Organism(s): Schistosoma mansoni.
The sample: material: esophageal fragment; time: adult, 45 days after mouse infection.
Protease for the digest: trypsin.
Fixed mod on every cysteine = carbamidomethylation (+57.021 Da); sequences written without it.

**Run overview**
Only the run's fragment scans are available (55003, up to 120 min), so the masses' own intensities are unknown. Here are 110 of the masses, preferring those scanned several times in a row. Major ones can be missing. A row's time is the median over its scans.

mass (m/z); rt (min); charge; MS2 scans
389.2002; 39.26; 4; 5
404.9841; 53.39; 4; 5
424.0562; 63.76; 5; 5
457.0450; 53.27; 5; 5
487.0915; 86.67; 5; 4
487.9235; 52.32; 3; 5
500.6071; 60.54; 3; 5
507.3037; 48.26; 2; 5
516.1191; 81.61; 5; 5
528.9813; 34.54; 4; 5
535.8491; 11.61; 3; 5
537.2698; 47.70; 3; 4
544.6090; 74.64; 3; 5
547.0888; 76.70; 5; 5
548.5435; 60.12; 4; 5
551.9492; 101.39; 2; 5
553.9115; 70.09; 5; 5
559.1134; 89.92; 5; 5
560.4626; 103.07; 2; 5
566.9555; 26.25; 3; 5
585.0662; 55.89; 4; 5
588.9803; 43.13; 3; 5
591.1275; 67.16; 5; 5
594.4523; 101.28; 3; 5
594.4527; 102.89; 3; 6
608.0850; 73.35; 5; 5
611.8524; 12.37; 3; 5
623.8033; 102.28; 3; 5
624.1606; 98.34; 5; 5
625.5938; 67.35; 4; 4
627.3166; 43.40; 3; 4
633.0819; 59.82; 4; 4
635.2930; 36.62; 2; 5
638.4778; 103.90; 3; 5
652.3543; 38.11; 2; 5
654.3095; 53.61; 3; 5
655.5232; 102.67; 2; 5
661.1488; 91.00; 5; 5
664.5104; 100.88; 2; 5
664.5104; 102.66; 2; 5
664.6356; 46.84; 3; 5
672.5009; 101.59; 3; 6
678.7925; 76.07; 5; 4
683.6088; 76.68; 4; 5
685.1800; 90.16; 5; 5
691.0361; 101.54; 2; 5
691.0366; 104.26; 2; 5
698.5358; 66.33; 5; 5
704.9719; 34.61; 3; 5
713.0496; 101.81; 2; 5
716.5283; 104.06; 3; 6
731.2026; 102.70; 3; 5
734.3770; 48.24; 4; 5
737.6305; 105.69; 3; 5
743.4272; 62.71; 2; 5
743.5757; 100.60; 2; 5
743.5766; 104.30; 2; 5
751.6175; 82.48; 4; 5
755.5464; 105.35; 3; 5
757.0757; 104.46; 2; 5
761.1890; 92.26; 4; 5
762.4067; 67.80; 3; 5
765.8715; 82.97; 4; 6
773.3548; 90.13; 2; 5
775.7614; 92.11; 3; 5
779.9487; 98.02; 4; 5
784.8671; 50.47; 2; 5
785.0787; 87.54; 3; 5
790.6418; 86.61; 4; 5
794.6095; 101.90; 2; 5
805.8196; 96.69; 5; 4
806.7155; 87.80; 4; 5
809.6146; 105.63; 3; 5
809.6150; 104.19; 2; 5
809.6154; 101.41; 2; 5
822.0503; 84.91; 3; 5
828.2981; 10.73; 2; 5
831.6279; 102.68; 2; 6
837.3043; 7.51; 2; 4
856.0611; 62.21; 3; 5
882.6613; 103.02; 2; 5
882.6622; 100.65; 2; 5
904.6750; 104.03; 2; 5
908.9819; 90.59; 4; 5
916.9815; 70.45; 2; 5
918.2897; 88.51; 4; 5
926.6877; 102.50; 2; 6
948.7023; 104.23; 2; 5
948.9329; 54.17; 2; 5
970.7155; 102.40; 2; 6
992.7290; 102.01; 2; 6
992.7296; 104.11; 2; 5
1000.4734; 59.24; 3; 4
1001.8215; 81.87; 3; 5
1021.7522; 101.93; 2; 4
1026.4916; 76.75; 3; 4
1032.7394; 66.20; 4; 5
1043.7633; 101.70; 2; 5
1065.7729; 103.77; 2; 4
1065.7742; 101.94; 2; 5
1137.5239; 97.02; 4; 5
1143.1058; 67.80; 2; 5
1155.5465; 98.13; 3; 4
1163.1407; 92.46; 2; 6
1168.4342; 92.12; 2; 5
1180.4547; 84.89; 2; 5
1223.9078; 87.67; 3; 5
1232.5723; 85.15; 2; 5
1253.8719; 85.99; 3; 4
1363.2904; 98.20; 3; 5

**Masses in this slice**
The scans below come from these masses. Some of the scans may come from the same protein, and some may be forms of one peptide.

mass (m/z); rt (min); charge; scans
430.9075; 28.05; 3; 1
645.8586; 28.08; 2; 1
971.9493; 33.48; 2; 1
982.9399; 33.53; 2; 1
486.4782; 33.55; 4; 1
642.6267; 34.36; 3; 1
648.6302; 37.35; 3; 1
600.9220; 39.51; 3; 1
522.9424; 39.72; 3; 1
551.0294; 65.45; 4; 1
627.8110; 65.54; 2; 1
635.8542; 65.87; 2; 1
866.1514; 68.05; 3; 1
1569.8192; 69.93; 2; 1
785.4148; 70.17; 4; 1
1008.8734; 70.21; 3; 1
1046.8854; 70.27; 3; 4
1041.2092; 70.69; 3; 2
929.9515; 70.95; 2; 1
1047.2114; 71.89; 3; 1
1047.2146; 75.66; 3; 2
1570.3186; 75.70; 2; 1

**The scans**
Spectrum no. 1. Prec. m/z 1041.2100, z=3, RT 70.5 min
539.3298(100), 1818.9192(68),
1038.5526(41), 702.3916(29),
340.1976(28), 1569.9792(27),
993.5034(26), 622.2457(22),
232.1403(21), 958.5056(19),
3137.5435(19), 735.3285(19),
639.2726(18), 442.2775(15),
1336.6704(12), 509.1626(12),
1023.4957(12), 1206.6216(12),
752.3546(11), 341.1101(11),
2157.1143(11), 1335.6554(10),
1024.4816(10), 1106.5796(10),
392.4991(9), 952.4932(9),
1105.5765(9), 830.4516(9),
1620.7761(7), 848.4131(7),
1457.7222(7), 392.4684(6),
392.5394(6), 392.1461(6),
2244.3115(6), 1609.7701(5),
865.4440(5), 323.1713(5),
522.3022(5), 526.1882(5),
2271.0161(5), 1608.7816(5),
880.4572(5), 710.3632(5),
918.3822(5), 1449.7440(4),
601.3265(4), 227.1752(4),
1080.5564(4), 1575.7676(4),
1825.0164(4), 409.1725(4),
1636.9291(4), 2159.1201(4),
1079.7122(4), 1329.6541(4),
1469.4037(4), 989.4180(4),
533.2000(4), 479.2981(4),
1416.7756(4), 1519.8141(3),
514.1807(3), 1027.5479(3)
Interpretation: N(-nh3)GDAANILLVPNKPLCLETFQQYPPLGR
Assignment confidence: low
Not ruled out: NGDAAN(-nh3)ILLVPNKPLCLETFQQYPPLGR (very low)
The doubt is over which residue is modified.
Source protein: Elongation factor 1-alpha (G4VAD2), if the peptide is right
Peak annotations for the first candidate: 227.1752 internal IL, 232.1403 y2, 340.1976 internal PNK, 341.1101 b4, 442.2775 y4, 509.1626 b6-NH3, 522.3022 y5-NH3, 526.1882 b6, 539.3298 y5, 622.2457 b7-NH3, 639.2726 b7, 702.3916 y6, 710.3632 internal PNKPLC, 735.3285 b8-NH3, 752.3546 b8, 830.4516 y7, 848.4131 b9-NH3, 865.4440 b9, 958.5056 y8, 1105.5765 y9, 1106.5796 y9 isotope, 1206.6216 y10, 1335.6554 y11, 1336.6704 y11 isotope, 1608.7816 y13, 1818.9192 y15

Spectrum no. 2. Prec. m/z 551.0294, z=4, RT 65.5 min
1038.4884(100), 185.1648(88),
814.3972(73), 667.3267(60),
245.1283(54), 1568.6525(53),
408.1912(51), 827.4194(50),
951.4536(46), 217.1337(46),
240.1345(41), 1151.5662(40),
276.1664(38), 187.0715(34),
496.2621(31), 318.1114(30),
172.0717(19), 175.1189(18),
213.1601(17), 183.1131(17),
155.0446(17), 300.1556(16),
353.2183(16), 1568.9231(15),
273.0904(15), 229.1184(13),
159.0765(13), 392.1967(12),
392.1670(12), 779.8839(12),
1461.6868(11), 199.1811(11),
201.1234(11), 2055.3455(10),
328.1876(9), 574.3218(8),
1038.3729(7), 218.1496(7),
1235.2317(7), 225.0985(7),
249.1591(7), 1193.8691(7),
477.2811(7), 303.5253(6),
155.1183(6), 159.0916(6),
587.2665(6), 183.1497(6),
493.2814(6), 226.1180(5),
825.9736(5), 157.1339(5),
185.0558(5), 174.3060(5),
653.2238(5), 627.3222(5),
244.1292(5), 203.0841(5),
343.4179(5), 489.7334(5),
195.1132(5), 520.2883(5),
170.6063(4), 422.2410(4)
Interpretation: VLDAMLPFYISHFGNPHSR
Assignment confidence: high
Source protein: cysteine desulfurase (G4LZ70)
Peak annotations: 159.0765 internal DA-CO, 172.0717 internal GN, 175.1189 y1, 183.1131 internal IS-H2O, 185.1648 a2, 187.0715 internal DA, 201.1234 internal IS, 203.0841 internal AM, 213.1601 b2, 225.0985 internal SH, 229.1184 internal LD, 245.1283 y2-NH3, 300.1556 internal LDA, 318.1114 internal DAM, 328.1876 b3, 408.1912 internal PFY, 496.2621 y4, 667.3267 y6, 779.8839 y13^2, 814.3972 y7, 827.4194 y14-H2O^2, 951.4536 y8, 1038.4884 y9, 1151.5662 y10, 1461.6868 y12

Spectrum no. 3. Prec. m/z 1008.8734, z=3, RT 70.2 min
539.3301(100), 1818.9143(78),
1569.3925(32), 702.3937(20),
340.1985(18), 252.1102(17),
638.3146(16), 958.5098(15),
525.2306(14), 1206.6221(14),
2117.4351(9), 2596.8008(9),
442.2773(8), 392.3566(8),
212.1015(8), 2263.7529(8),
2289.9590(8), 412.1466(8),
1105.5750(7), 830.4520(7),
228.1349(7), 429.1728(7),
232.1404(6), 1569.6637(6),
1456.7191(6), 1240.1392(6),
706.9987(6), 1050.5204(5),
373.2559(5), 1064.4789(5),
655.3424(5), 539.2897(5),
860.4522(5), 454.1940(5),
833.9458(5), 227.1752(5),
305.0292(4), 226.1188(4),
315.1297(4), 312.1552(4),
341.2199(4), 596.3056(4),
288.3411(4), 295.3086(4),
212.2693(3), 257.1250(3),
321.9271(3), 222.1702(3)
Interpretation: GDAANILLVPNKPLCLETFQQYPPLGR
Assignment confidence: fairly high
Source protein: Elongation factor 1-alpha (G4VAD2)
Peak annotations: 212.1015 internal PN, 227.1752 internal IL, 228.1349 internal NI, 232.1404 y2, 257.1250 internal QQ, 315.1297 b4, 340.1985 internal PNK, 341.2199 internal NIL, 412.1466 b5-NH3, 429.1728 b5, 442.2773 y4, 525.2306 b6-NH3, 539.3301 y5, 638.3146 b7-NH3, 655.3424 b7, 702.3937 y6, 830.4520 y7, 958.5098 y8, 1105.5750 y9, 1206.6221 y10, 1818.9143 y15

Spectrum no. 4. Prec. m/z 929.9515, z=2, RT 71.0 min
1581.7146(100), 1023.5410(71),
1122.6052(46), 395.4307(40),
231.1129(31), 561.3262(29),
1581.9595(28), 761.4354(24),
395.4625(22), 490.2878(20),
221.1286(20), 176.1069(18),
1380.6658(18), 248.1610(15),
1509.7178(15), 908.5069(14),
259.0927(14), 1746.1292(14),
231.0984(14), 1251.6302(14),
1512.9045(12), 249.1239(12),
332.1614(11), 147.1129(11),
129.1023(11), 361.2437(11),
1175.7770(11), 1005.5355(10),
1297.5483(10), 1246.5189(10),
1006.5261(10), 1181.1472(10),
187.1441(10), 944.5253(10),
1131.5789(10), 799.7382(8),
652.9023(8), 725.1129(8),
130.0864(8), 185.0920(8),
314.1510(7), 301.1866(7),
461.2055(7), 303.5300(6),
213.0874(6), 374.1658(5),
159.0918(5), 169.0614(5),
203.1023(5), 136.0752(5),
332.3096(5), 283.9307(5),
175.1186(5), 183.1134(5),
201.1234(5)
Interpretation: FTTEEEVDFTVAELTK
Assignment confidence: high
Source protein: cysteine desulfurase (G4LZ70)
Peak annotations: 129.1023 y1-H2O, 130.0864 y1-NH3, 147.1129 y1, 183.1134 internal TV-H2O, 185.0920 internal TT-H2O, 201.1234 internal TV, 203.1023 internal TT, 213.0874 internal TE-H2O, 221.1286 a2, 231.0984 internal TE, 231.1129 b2-H2O, 248.1610 y2, 249.1239 b2, 259.0927 internal EE, 332.1614 b3-H2O, 361.2437 y3, 461.2055 b4-H2O, 490.2878 y4, 561.3262 y5, 761.4354 y7, 908.5069 y8, 1005.5355 y9-H2O, 1006.5261 y9-NH3, 1023.5410 y9, 1122.6052 y10, 1251.6302 y11, 1380.6658 y12, 1509.7178 y13

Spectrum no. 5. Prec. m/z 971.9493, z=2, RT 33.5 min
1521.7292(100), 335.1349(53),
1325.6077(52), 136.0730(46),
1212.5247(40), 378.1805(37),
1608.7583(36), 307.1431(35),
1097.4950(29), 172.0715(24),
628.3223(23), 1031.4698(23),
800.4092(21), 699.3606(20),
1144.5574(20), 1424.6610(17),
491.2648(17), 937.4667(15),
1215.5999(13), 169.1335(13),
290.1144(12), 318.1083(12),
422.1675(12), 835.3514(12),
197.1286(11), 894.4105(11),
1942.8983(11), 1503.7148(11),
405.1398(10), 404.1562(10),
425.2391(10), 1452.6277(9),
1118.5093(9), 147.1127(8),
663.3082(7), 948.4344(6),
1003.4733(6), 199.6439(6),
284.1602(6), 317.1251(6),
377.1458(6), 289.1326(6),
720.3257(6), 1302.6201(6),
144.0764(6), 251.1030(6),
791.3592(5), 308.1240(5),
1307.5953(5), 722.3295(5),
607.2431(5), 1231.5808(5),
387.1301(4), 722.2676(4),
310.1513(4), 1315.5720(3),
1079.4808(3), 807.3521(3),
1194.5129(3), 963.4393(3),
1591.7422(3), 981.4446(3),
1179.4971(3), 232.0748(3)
Interpretation: NGYSPVLDCHTAHIACK
Assignment confidence: high
Source protein: Elongation factor 1-alpha (G4VAD2)
Peak annotations: 144.0764 a2, 147.1127 y1, 169.1335 internal PV-CO, 172.0715 b2, 197.1286 internal PV, 232.0748 internal AC, 251.1030 internal YS, 284.1602 internal SPV, 289.1326 y2-H2O, 290.1144 y2-NH3, 307.1431 y2, 308.1240 internal GYS, 310.1513 internal HTA, 317.1251 b3-H2O, 318.1083 b3-NH3, 335.1349 b3, 378.1805 y3, 404.1562 b4-H2O, 405.1398 b4-NH3, 422.1675 b4, 425.2391 internal PVLD, 491.2648 y4, 628.3223 y5, 663.3082 y11^2, 699.3606 y6, 722.3295 internal PVLDCH, 800.4092 y7, 937.4667 y8, 963.4393 precursor-NH3^2, 1079.4808 y9-H2O, 1097.4950 y9, 1194.5129 y10-H2O, 1212.5247 y10, 1307.5953 y11-H2O, 1315.5720 b12, 1325.6077 y11, 1452.6277 b13, 1503.7148 y13-H2O, 1521.7292 y13, 1591.7422 y14-NH3, 1608.7583 y14, 1942.8983 precursor

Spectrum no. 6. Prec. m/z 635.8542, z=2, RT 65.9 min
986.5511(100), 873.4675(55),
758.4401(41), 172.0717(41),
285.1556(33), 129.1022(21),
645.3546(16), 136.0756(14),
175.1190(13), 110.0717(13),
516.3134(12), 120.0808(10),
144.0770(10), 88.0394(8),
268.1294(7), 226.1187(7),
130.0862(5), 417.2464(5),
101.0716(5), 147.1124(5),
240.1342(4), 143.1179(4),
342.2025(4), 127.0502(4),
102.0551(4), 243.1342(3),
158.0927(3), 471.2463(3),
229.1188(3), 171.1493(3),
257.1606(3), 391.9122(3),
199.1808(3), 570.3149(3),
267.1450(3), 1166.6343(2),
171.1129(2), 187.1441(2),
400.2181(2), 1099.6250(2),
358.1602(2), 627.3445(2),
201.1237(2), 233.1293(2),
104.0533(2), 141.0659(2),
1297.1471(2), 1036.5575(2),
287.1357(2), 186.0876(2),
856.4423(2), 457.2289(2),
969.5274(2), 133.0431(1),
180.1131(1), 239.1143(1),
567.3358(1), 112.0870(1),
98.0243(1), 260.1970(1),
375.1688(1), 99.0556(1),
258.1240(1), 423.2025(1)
Interpretation: NGILDLEVLER
Assignment confidence: high
Source protein: cysteine desulfurase (G4LZ70)
Peak annotations: 88.0394 immonium D, 102.0551 immonium E, 112.0870 immonium R-NH3, 143.1179 internal GI-CO, 144.0770 a2, 158.0927 y1-NH3, 171.1129 internal GI, 172.0717 b2, 175.1190 y1, 201.1237 internal LD-CO, 229.1188 internal LD, 243.1342 internal LE, 257.1606 a3, 267.1450 b3-H2O, 268.1294 b3-NH3, 285.1556 b3, 287.1357 y2-NH3, 342.2025 internal ILD, 358.1602 internal DLE, 400.2181 y3-NH3, 417.2464 y3, 457.2289 internal DLEV, 471.2463 internal LDLE, 516.3134 y4, 570.3149 y10-NH3^2, 627.3445 precursor-NH3^2, 645.3546 y5, 758.4401 y6, 856.4423 y7-NH3, 873.4675 y7, 969.5274 y8-NH3, 986.5511 y8, 1099.6250 y9

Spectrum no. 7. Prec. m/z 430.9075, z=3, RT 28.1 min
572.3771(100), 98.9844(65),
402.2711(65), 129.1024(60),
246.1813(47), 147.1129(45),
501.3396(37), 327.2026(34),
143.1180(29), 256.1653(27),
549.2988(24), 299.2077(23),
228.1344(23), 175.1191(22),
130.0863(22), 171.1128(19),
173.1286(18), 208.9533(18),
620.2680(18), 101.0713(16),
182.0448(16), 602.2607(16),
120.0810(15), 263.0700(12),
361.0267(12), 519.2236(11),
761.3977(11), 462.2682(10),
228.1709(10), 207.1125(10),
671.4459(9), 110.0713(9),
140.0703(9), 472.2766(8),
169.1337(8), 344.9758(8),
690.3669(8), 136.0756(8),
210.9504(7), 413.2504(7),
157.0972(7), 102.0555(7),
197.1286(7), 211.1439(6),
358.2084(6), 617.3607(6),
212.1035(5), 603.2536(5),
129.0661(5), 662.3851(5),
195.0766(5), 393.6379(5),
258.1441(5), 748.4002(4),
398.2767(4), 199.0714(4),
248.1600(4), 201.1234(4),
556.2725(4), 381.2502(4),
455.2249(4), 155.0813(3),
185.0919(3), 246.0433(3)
Interpretation: DM(ox)KQTVAVGVVK
Assignment confidence: high
Source protein: Elongation factor 1-alpha (G4VAD2)
Peak annotations: 101.0713 immonium Q, 129.1024 y1-H2O, 130.0863 y1-NH3, 147.1129 y1, 173.1286 y3^2, 199.0714 b2-CH4SO, 228.1344 internal AVG, 228.1709 y2-H2O, 246.1813 y2, 256.1653 internal VGV, 263.0700 b2, 327.2026 internal VAVG, 358.2084 internal KQT, 402.2711 y4, 455.2249 b4-CH4SO, 501.3396 y5, 519.2236 b4, 556.2725 b5-CH4SO, 572.3771 y6, 602.2607 b5-H2O, 620.2680 b5, 671.4459 y7

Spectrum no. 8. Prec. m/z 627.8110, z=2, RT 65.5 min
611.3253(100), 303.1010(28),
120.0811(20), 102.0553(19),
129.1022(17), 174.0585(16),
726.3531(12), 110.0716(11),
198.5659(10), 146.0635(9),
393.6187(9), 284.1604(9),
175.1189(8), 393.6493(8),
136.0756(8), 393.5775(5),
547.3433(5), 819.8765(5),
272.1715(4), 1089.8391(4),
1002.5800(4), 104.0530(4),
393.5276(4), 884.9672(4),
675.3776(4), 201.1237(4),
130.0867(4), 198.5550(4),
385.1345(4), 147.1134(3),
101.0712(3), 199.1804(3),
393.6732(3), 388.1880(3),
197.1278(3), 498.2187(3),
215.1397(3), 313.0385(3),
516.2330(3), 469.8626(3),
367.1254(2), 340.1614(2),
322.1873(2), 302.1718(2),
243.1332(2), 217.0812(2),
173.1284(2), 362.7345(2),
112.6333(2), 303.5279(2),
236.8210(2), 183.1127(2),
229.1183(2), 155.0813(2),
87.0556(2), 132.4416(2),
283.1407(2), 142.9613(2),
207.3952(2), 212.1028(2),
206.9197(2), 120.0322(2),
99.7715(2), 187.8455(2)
Interpretation: (ac)-MELIDPQNPR
Assignment confidence: high
Source protein: DNA-directed RNA polymerase III subunit RPC9 (G4V5P7)
Peak annotations: 87.0556 immonium N, 101.0712 immonium Q, 102.0553 immonium E, 104.0530 immonium M, 146.0635 a1, 174.0585 b1, 175.1189 y1, 201.1237 internal ID-CO, 212.1028 internal NP, 215.1397 internal EL-CO, 229.1183 internal ID, 243.1332 internal EL, 272.1715 y2, 303.1010 b2, 340.1614 internal PQN, 388.1880 a3, 611.3253 y5, 726.3531 y6

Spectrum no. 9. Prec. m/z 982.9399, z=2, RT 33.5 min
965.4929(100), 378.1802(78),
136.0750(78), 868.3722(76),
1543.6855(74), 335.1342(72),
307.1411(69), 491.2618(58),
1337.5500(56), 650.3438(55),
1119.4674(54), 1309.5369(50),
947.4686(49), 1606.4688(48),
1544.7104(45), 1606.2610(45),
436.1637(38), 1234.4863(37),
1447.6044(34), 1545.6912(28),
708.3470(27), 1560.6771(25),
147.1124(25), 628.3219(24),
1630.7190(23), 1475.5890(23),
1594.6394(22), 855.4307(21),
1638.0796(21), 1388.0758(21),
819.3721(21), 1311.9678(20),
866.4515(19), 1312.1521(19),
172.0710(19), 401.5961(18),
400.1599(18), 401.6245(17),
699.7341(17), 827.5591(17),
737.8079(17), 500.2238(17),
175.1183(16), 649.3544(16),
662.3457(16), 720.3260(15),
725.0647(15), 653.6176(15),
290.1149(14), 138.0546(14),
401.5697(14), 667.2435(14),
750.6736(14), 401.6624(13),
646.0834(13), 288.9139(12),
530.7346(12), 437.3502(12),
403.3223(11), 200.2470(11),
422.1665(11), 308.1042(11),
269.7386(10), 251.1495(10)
Against scan 5, the neutral mass is about 21.98 Da heavier. Recurring here: scan 5's b2, b3, b4, y1, y2, y3, y4 and y5. Shifted by that mass: scan 5's b12 to 1337.5500, y10 to 1234.4863, y13 to 1543.6855, y14 to 1630.7190.
Interpretation: NGYSPVLDCHTAHIACK plus a sodium ion in place of a proton (+21.982 Da), site not determined
Assignment confidence: fairly high
Source protein: Elongation factor 1-alpha (G4VAD2)
Peak annotations: 136.0750 immonium Y, 147.1124 y1, 172.0710 b2, 290.1149 y2-NH3, 307.1411 y2, 335.1342 b3, 378.1802 y3, 422.1665 b4, 491.2618 y4, 628.3219 y5, 737.8079 b13^2, 868.3722 b8, 1234.4863 y10, 1337.5500 b12, 1543.6855 y13, 1630.7190 y14

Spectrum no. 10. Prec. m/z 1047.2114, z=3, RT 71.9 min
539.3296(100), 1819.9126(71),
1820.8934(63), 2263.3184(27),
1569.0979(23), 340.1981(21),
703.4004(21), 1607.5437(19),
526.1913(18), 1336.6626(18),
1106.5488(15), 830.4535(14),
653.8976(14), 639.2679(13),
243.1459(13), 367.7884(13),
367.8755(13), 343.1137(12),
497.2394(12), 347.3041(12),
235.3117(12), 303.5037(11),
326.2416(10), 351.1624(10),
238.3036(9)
Interpretation: NGDAANILLVPNKPLCLETFQ(deam)QYPPLGR
Assignment confidence: low
Source protein: Elongation factor 1-alpha (G4VAD2), if the peptide is right
Peak annotations: 243.1459 internal NK, 326.2416 internal LLV, 340.1981 internal PNK, 526.1913 b6-NH3, 539.3296 y5, 639.2679 b7-NH3, 830.4535 y7, 1106.5488 y9, 1336.6626 y11, 1819.9126 y15

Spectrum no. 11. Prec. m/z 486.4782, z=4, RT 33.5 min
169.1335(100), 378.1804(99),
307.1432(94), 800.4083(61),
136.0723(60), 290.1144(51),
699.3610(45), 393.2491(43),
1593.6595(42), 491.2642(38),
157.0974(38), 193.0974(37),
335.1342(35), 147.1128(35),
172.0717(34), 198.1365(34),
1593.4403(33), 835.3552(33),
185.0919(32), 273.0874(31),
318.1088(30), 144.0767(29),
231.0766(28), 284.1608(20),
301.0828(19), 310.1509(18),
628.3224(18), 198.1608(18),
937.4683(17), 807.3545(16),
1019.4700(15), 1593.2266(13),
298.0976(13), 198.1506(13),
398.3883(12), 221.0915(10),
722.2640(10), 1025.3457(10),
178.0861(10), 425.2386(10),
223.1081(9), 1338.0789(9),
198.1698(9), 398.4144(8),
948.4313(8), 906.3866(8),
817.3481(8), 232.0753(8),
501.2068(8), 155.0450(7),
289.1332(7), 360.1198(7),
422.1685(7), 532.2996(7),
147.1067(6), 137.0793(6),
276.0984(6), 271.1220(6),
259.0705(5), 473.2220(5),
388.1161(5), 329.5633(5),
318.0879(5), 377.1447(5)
Same neutral mass as scan 5, at another charge and at about the same time. Shared peaks include that scan's y1, y2, y3, y4, y5, y6, y7 and y8.
Interpretation: NGYSPVLDCHTAHIACK
Assignment confidence: high
Source protein: Elongation factor 1-alpha (G4VAD2)
Peak annotations: 144.0767 a2, 147.1128 y1, 155.0450 b2-NH3, 157.0974 internal SP-CO, 172.0717 b2, 185.0919 internal SP, 193.0974 internal GY-CO, 221.0915 internal GY, 232.0753 internal AC, 284.1608 internal SPV, 289.1332 y2-H2O, 290.1144 y2-NH3, 298.0976 internal CH, 307.1432 y2, 310.1509 internal HTA, 318.1088 b3-NH3, 335.1342 b3, 378.1804 y3, 422.1685 b4, 425.2386 internal PVLD, 491.2642 y4, 501.2068 b5-H2O, 628.3224 y5, 699.3610 y6, 800.4083 y7, 937.4683 y8

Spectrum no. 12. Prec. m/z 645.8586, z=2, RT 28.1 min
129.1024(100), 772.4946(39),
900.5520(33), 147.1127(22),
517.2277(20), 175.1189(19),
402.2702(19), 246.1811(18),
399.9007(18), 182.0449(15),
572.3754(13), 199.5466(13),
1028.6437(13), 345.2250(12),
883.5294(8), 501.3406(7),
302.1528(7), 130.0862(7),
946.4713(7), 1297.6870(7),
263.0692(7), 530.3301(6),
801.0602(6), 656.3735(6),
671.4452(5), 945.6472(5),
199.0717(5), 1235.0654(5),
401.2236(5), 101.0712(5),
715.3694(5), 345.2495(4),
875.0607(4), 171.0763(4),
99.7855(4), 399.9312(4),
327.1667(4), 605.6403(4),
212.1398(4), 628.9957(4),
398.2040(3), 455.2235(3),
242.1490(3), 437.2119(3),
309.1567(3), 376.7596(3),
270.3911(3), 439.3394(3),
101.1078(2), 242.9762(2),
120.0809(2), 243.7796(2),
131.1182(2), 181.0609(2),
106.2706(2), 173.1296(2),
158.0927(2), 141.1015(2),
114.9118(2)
The same neutral mass as scan 7, in a different charge state and at about the same time. Recurring here: that scan's b2, y1, y2, y4, y5, y6 and y7.
Interpretation: DM(ox)KQTVAVGVVK
Assignment confidence: high
Source protein: Elongation factor 1-alpha (G4VAD2)
Peak annotations: 101.0712 immonium Q, 101.1078 immonium K, 129.1024 y1-H2O, 130.0862 y1-NH3, 147.1127 y1, 199.0717 b2-CH4SO, 246.1811 y2, 263.0692 b2, 327.1667 b3-CH4SO, 345.2495 y3, 402.2702 y4, 455.2235 b4-CH4SO, 501.3406 y5, 572.3754 y6, 671.4452 y7, 772.4946 y8, 883.5294 y9-NH3, 900.5520 y9, 946.4713 b9, 1028.6437 y10

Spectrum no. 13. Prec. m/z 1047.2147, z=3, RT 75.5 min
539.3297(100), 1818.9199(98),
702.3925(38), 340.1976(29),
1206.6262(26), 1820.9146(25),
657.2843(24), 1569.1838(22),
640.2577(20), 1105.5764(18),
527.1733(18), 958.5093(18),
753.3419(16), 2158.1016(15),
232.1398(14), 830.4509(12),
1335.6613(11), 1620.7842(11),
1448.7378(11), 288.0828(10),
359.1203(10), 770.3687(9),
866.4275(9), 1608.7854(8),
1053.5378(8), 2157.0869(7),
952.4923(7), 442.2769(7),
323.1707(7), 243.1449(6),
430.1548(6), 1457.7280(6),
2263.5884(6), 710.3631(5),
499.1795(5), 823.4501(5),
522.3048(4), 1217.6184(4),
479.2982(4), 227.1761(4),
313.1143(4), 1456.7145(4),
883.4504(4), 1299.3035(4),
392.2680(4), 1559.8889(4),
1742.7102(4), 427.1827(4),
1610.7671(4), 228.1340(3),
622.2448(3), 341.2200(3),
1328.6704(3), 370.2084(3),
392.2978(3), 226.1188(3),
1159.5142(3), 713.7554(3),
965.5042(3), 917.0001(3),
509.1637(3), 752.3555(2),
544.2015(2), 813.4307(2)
Compared with scan 3, this peptide measures about 115.02 Da heavier. The peaks in common include scan 3's y4, y5, y6, y7, y8, y9, y10 and y15. Moved by the same mass: that scan's b4 to 430.1548 (b5 here), b5 to 544.2015 (b6 here), b7 to 770.3687 (b8 here).
Interpretation: N(deam)GDAANILLVPNKPLCLETFQQYPPLGR
Assignment confidence: fairly high
Source protein: Elongation factor 1-alpha (G4VAD2)
Peak annotations: 227.1761 internal IL, 228.1340 internal NI, 232.1398 y2, 243.1449 internal NK, 288.0828 b3, 340.1976 internal PNK, 341.2200 internal NIL, 359.1203 b4, 370.2084 internal AANI, 430.1548 b5, 442.2769 y4, 522.3048 y5-NH3, 527.1733 b6-NH3, 539.3297 y5, 544.2015 b6, 640.2577 b7-NH3, 657.2843 b7, 702.3925 y6, 710.3631 internal PNKPLC, 752.3555 b8-H2O, 753.3419 b8-NH3, 770.3687 b8, 813.4307 y7-NH3, 830.4509 y7, 866.4275 b9-NH3, 883.4504 b9, 958.5093 y8, 1105.5764 y9, 1206.6262 y10, 1335.6613 y11, 1448.7378 y12, 1608.7854 y13, 1818.9199 y15, 2158.1016 y18

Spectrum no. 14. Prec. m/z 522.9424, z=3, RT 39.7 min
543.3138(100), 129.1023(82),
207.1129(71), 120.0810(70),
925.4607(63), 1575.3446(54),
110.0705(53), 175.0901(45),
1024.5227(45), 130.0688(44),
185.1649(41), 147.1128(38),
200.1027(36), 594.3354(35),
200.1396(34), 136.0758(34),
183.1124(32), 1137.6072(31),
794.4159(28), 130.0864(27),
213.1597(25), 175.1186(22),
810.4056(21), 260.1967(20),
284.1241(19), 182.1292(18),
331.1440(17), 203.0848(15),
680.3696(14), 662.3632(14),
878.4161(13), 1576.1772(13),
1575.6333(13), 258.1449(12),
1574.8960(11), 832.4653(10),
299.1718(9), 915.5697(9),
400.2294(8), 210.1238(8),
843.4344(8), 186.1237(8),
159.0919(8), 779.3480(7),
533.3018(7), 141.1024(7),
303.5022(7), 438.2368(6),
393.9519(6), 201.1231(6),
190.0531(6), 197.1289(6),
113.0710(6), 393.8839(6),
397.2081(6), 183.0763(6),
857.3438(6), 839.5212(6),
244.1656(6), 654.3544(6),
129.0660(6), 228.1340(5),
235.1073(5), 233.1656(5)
Interpretation: MAQVIVMNHPGEIK
Assignment confidence: high
Source protein: Elongation factor 1-alpha (G4VAD2)
Peak annotations: 110.0705 immonium H, 129.1023 y1-H2O, 130.0864 y1-NH3, 147.1128 y1, 175.0901 a2, 203.0848 b2, 260.1967 y2, 284.1241 internal PGE, 299.1718 internal AQV, 331.1440 b3, 397.2081 internal PGEI, 543.3138 y5, 662.3632 y6-H2O, 680.3696 y6, 794.4159 y7, 925.4607 y8, 1137.6072 y10

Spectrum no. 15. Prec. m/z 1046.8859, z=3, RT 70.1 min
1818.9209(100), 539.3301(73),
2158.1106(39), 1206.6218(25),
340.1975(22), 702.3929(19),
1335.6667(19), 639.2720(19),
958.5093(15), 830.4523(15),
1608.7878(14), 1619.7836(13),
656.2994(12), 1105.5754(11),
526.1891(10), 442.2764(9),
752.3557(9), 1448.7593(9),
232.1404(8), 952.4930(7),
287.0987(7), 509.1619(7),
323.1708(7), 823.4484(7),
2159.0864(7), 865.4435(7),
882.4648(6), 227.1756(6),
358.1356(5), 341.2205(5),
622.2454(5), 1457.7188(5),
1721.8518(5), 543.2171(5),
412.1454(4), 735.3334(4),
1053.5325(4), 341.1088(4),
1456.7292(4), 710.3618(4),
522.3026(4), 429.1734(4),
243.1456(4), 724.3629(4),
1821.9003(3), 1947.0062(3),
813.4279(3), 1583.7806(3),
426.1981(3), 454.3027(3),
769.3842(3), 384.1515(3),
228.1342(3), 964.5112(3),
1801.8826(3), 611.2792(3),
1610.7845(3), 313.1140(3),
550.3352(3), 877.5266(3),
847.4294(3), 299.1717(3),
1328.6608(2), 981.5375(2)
Relative to scan 13, the neutral mass is about 0.99 Da lighter. Recurring here: scan 13's y8, y9, y10, y11, y12, y13, y15 and y18. Moved by the same mass: scan 13's b3 to 287.0987, b4 to 358.1356, b5 to 429.1734, b6 to 543.2171, b7 to 656.2994.
Interpretation: NGDAANILLVPNKPLCLETFQQYPPLGR
Assignment confidence: high
Source protein: Elongation factor 1-alpha (G4VAD2)
Peak annotations: 227.1756 internal IL, 228.1342 internal NI, 232.1404 y2, 243.1456 internal NK, 287.0987 b3, 299.1717 internal ANI, 340.1975 internal PNK, 341.1088 b4-NH3, 341.2205 internal NIL, 358.1356 b4, 412.1454 b5-NH3, 429.1734 b5, 442.2764 y4, 454.3027 internal NILL, 522.3026 y5-NH3, 526.1891 b6-NH3, 539.3301 y5, 543.2171 b6, 550.3352 internal PNKPL, 639.2720 b7-NH3, 656.2994 b7, 702.3929 y6, 710.3618 internal PNKPLC, 752.3557 b8-NH3, 769.3842 b8, 813.4279 y7-NH3, 830.4523 y7, 865.4435 b9-NH3, 882.4648 b9, 958.5093 y8, 964.5112 b10-NH3, 981.5375 b10, 1105.5754 y9, 1206.6218 y10, 1335.6667 y11, 1448.7593 y12, 1608.7878 y13, 1721.8518 y14, 1801.8826 y15-NH3, 1818.9209 y15, 1947.0062 y16, 2158.1106 y18

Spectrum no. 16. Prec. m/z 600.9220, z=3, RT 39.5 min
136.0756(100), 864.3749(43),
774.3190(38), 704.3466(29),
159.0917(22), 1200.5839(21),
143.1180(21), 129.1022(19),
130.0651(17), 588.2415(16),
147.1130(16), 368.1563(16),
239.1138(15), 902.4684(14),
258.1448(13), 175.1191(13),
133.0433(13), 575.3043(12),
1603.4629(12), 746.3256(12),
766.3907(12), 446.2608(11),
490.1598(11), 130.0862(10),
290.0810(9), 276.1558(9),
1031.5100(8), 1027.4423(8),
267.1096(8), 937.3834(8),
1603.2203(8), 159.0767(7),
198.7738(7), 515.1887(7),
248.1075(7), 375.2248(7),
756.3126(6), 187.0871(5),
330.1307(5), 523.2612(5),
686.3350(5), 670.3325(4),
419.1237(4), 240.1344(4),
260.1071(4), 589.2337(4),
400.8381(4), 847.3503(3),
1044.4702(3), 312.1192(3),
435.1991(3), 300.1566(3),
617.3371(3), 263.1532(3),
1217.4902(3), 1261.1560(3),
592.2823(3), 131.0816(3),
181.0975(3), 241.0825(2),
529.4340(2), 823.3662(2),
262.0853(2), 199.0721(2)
Interpretation: THEYGWYCEEAVEK
Assignment confidence: high
Source protein: cysteine desulfurase (G4LZ70)
Peak annotations: 129.1022 y1-H2O, 130.0862 y1-NH3, 133.0433 immonium C(cam), 136.0756 immonium Y, 147.1130 y1, 159.0917 immonium W, 239.1138 b2, 258.1448 y2-H2O, 262.0853 internal CE-CO, 267.1096 internal HE, 276.1558 y2, 290.0810 internal CE, 300.1566 internal EAV, 312.1192 internal EEA-H2O, 330.1307 internal EEA, 368.1563 b3, 375.2248 y3, 419.1237 internal CEE, 446.2608 y4, 490.1598 internal CEEA, 575.3043 y5, 588.2415 b5, 686.3350 y6-H2O, 704.3466 y6, 746.3256 a6, 756.3126 b6-H2O, 774.3190 b6, 847.3503 y7-NH3, 864.3749 y7, 937.3834 b7, 1027.4423 y8

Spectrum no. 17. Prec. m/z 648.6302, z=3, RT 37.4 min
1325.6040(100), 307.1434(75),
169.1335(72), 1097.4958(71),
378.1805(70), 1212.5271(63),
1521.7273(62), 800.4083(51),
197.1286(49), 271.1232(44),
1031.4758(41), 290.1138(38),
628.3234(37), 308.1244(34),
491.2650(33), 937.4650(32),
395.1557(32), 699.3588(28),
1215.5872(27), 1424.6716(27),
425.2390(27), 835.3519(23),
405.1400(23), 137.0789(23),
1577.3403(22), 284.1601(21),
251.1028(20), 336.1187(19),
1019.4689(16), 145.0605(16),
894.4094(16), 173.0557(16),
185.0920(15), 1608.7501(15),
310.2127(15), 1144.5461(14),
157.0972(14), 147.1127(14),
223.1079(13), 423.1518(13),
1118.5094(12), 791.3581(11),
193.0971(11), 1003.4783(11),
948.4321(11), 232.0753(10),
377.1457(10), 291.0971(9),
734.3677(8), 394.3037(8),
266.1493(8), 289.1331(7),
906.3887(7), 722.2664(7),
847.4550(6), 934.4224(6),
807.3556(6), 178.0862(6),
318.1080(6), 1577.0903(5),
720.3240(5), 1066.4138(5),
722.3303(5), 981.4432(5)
Against scan 5, this peptide measures about 0.98 Da heavier. The peaks in common include scan 5's y6, y7, y8, y9, y10, y11, y13 and y14. Shifted by that mass: that scan's b2 to 173.0557, b3 to 336.1187, b4 to 423.1518.
Interpretation: N(deam)GYSPVLDCHTAHIACK
Assignment confidence: fairly high
Source protein: Elongation factor 1-alpha (G4VAD2)
Peak annotations: 145.0605 a2, 147.1127 y1, 157.0972 internal SP-CO, 169.1335 internal PV-CO, 173.0557 b2, 185.0920 internal SP, 197.1286 internal PV, 223.1079 internal YS-CO, 232.0753 internal AC, 251.1028 internal YS, 266.1493 internal SPV-H2O, 284.1601 internal SPV, 289.1331 y2-H2O, 290.1138 y2-NH3, 307.1434 y2, 308.1244 a3, 310.2127 internal PVL, 318.1080 b3-H2O, 336.1187 b3, 378.1805 y3, 395.1557 a4, 405.1400 b4-H2O, 423.1518 b4, 425.2390 internal PVLD, 491.2650 y4, 628.3234 y5, 699.3588 y6, 722.3303 internal PVLDCH, 800.4083 y7, 937.4650 y8, 1097.4958 y9, 1212.5271 y10, 1325.6040 y11, 1424.6716 y12, 1521.7273 y13, 1608.7501 y14

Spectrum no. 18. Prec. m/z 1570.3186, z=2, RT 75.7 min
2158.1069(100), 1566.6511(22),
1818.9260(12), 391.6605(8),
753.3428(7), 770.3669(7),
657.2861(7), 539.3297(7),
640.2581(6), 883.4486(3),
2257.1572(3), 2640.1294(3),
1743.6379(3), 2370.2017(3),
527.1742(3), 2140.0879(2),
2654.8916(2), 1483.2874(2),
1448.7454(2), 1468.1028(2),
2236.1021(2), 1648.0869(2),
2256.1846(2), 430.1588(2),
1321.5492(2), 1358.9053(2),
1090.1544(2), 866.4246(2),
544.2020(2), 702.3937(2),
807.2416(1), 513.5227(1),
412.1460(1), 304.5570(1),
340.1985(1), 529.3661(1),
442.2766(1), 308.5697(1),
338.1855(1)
Same neutral mass as scan 13, in a different charge state and at about the same time. The peaks in common include scan 13's b8, b9, y4, y5, y6, y12, y15 and y18.
Interpretation: N(deam)GDAANILLVPNKPLCLETFQQYPPLGR
Assignment confidence: medium
Source protein: Elongation factor 1-alpha (G4VAD2), if the peptide is right
Peak annotations: 340.1985 internal PNK, 412.1460 b5-H2O, 430.1588 b5, 442.2766 y4, 527.1742 b6-NH3, 539.3297 y5, 544.2020 b6, 640.2581 b7-NH3, 657.2861 b7, 702.3937 y6, 753.3428 b8-NH3, 770.3669 b8, 866.4246 b9-NH3, 883.4486 b9, 1448.7454 y12, 1483.2874 b27^2, 1818.9260 y15, 2140.0879 y18-H2O, 2158.1069 y18, 2257.1572 y19

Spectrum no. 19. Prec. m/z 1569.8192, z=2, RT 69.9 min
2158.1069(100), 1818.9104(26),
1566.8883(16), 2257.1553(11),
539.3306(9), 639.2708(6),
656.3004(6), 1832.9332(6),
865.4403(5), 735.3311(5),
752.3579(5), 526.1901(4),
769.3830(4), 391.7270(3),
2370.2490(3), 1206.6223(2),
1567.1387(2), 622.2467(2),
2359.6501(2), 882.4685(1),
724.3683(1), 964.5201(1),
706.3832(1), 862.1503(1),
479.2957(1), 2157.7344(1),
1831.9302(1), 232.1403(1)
The same neutral mass as scan 15, at another charge and at about the same time. Recurring here: that scan's b7, b8, b9, y2, y5, y10, y15 and y18.
Interpretation: NGDAANILLVPNKPLCLETFQQYPPLGR
Assignment confidence: fairly high
Source protein: Elongation factor 1-alpha (G4VAD2)
Peak annotations: 232.1403 y2, 526.1901 b6-NH3, 539.3306 y5, 639.2708 b7-NH3, 656.3004 b7, 752.3579 b8-NH3, 769.3830 b8, 865.4403 b9-NH3, 882.4685 b9, 964.5201 b10-NH3, 1206.6223 y10, 1818.9104 y15, 2158.1069 y18, 2257.1553 y19, 2370.2490 y20

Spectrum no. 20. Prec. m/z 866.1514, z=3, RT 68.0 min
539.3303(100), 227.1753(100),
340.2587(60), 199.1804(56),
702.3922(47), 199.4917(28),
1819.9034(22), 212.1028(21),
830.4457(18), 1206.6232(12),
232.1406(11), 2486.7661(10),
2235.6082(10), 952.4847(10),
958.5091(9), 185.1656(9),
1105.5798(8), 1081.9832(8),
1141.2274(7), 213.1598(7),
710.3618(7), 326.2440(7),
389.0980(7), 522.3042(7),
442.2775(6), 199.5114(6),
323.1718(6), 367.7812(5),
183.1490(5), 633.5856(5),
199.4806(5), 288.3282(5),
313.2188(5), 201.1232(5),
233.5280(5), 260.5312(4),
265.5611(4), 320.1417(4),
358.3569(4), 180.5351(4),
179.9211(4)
Against scan 3, this peptide measures about 428.17 Da lighter. The peaks in common include that scan's y2, y4, y5, y6, y7, y8, y9 and y10. Moved by the same mass: scan 3's b7 to 227.1753 (b2 here).
Interpretation: ILLVPNKPLCLETFQQYPPLGR
Assignment confidence: fairly high
Source protein: Elongation factor 1-alpha (G4VAD2)
Peak annotations: 185.1656 internal LV-CO, 199.1804 a2, 212.1028 internal PN, 213.1598 internal LV, 227.1753 b2, 232.1406 y2, 326.2440 internal LLV, 340.2587 b3, 442.2775 y4, 522.3042 y5-NH3, 539.3303 y5, 702.3922 y6, 710.3618 internal PNKPLC, 830.4457 y7, 958.5091 y8, 1105.5798 y9, 1206.6232 y10

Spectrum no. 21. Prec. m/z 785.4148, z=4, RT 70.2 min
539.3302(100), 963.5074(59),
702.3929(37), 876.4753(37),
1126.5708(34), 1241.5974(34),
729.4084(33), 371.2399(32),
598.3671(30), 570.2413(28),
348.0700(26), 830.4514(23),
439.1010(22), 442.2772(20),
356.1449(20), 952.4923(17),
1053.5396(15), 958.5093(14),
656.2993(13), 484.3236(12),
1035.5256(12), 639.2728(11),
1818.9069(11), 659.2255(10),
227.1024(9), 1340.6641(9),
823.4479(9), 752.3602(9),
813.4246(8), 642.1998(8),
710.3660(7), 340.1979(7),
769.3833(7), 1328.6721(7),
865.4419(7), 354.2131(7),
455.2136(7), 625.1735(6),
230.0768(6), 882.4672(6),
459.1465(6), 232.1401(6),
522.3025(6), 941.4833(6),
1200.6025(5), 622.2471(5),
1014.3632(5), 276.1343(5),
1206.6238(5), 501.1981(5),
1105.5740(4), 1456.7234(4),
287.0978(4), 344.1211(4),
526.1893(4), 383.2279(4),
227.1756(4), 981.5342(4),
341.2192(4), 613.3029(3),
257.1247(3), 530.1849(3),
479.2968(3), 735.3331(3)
Same neutral mass as scan 15, in a different charge state and at about the same time. Shared peaks include scan 15's y4, y5, y6, y7, y8, y9, y10 and y15.
Interpretation: NGDAANILLVPNKPLCLETFQQYPPLGR
Assignment confidence: high
Source protein: Elongation factor 1-alpha (G4VAD2)
Peak annotations: 227.1756 internal IL, 232.1401 y2, 257.1247 internal QQ, 276.1343 internal FQ, 287.0978 b3, 340.1979 internal PNK, 341.2192 internal NIL, 442.2772 y4, 522.3025 y5-NH3, 526.1893 b6-NH3, 539.3302 y5, 613.3029 internal PLCLE, 639.2728 b7-NH3, 656.2993 b7, 702.3929 y6, 710.3660 internal PNKPLC, 752.3602 b8-NH3, 769.3833 b8, 813.4246 y7-NH3, 830.4514 y7, 865.4419 b9-NH3, 882.4672 b9, 941.4833 y8-NH3, 958.5093 y8, 981.5342 b10, 1105.5740 y9, 1206.6238 y10, 1340.6641 b24-NH3^2, 1818.9069 y15

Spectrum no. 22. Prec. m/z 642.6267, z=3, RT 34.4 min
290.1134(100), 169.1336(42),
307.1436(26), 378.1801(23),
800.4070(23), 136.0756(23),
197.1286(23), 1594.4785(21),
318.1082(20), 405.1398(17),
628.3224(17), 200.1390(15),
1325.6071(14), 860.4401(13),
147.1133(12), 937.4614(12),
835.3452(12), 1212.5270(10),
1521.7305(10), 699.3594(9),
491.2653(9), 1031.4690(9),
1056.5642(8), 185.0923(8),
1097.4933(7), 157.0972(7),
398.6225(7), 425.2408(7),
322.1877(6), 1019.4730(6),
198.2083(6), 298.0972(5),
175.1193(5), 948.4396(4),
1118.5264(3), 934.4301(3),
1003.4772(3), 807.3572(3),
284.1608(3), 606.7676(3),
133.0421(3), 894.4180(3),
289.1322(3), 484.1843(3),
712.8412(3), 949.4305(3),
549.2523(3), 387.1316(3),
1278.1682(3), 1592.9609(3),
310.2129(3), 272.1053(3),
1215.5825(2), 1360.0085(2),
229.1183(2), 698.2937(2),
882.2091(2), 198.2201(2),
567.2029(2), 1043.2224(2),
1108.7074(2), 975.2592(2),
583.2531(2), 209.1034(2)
Relative to scan 11, this peptide measures about 17.03 Da lighter. Recurring here: scan 11's y1, y2, y3, y4, y5, y6, y7 and y8. Moved by the same mass: that scan's b3 to 318.1082, b4 to 405.1398.
Interpretation: N(-nh3)GYSPVLDCHTAHIACK
Assignment confidence: medium
Source protein: Elongation factor 1-alpha (G4VAD2), if the peptide is right
Peak annotations: 133.0421 immonium C(cam), 136.0756 immonium Y, 147.1133 y1, 157.0972 internal SP-CO, 169.1336 internal PV-CO, 185.0923 internal SP, 197.1286 internal PV, 209.1034 internal AH, 229.1183 internal LD, 284.1608 internal SPV, 289.1322 y2-H2O, 290.1134 a3, 298.0972 internal CH, 307.1436 y2, 310.2129 internal PVL, 318.1082 b3, 322.1877 internal AHI, 378.1801 y3, 387.1316 b4-H2O, 405.1398 b4, 425.2408 internal PVLD, 484.1843 b5-H2O, 491.2653 y4, 549.2523 y9^2, 583.2531 b6-H2O, 606.7676 y10^2, 628.3224 y5, 699.3594 y6, 712.8412 y12^2, 800.4070 y7, 937.4614 y8, 1097.4933 y9, 1212.5270 y10, 1325.6071 y11, 1521.7305 y13

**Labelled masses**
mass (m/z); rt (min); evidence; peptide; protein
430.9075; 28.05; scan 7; DM(ox)KQTVAVGVVK; Elongation factor 1-alpha (G4VAD2)
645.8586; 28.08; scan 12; DM(ox)KQTVAVGVVK; Elongation factor 1-alpha (G4VAD2)
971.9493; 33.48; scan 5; NGYSPVLDCHTAHIACK; Elongation factor 1-alpha (G4VAD2)
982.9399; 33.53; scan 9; NGYSPVLDCHTAHIACK, carrying a sodium ion in place of a proton (+21.982 Da) at an undetermined site; Elongation factor 1-alpha (G4VAD2)
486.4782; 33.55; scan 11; NGYSPVLDCHTAHIACK; Elongation factor 1-alpha (G4VAD2)
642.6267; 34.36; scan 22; N(-nh3)GYSPVLDCHTAHIACK (uncertain); Elongation factor 1-alpha (G4VAD2), if the peptide is right
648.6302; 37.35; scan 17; N(deam)GYSPVLDCHTAHIACK; Elongation factor 1-alpha (G4VAD2)
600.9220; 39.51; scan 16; THEYGWYCEEAVEK; cysteine desulfurase (G4LZ70)
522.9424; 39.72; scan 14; MAQVIVMNHPGEIK; Elongation factor 1-alpha (G4VAD2)
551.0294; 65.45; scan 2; VLDAMLPFYISHFGNPHSR; cysteine desulfurase (G4LZ70)
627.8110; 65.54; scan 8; (ac)-MELIDPQNPR; DNA-directed RNA polymerase III subunit RPC9 (G4V5P7)
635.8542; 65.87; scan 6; NGILDLEVLER; cysteine desulfurase (G4LZ70)
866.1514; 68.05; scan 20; ILLVPNKPLCLETFQQYPPLGR; Elongation factor 1-alpha (G4VAD2)
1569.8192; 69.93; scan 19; NGDAANILLVPNKPLCLETFQQYPPLGR; Elongation factor 1-alpha (G4VAD2)
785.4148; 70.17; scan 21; NGDAANILLVPNKPLCLETFQQYPPLGR; Elongation factor 1-alpha (G4VAD2)
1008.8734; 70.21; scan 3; GDAANILLVPNKPLCLETFQQYPPLGR; Elongation factor 1-alpha (G4VAD2)
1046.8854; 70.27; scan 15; NGDAANILLVPNKPLCLETFQQYPPLGR; Elongation factor 1-alpha (G4VAD2)
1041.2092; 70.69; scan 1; N(-nh3)GDAANILLVPNKPLCLETFQQYPPLGR (uncertain); Elongation factor 1-alpha (G4VAD2), if the peptide is right
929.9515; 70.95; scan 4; FTTEEEVDFTVAELTK; cysteine desulfurase (G4LZ70)
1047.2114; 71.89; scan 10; NGDAANILLVPNKPLCLETFQ(deam)QYPPLGR (uncertain); Elongation factor 1-alpha (G4VAD2), if the peptide is right
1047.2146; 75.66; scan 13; N(deam)GDAANILLVPNKPLCLETFQQYPPLGR; Elongation factor 1-alpha (G4VAD2)
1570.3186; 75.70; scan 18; N(deam)GDAANILLVPNKPLCLETFQQYPPLGR (uncertain); Elongation factor 1-alpha (G4VAD2), if the peptide is right

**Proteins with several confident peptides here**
- Scans 2, 4, 6 and 16: 4 peptides of cysteine desulfurase (G4LZ70). These scans cover residues 60-92, 168-178 and 400-415 of its 444 residues.
- Scans 3, 5, 7, 9, 11, 12, 13, 14, 15, 17, 19, 20 and 21: 6 peptides of Elongation factor 1-alpha (G4VAD2). These scans cover residues 345-375, 400-427 and 432-443 of its 465 residues. Scans 1, 10, 18 and 22 may belong here too.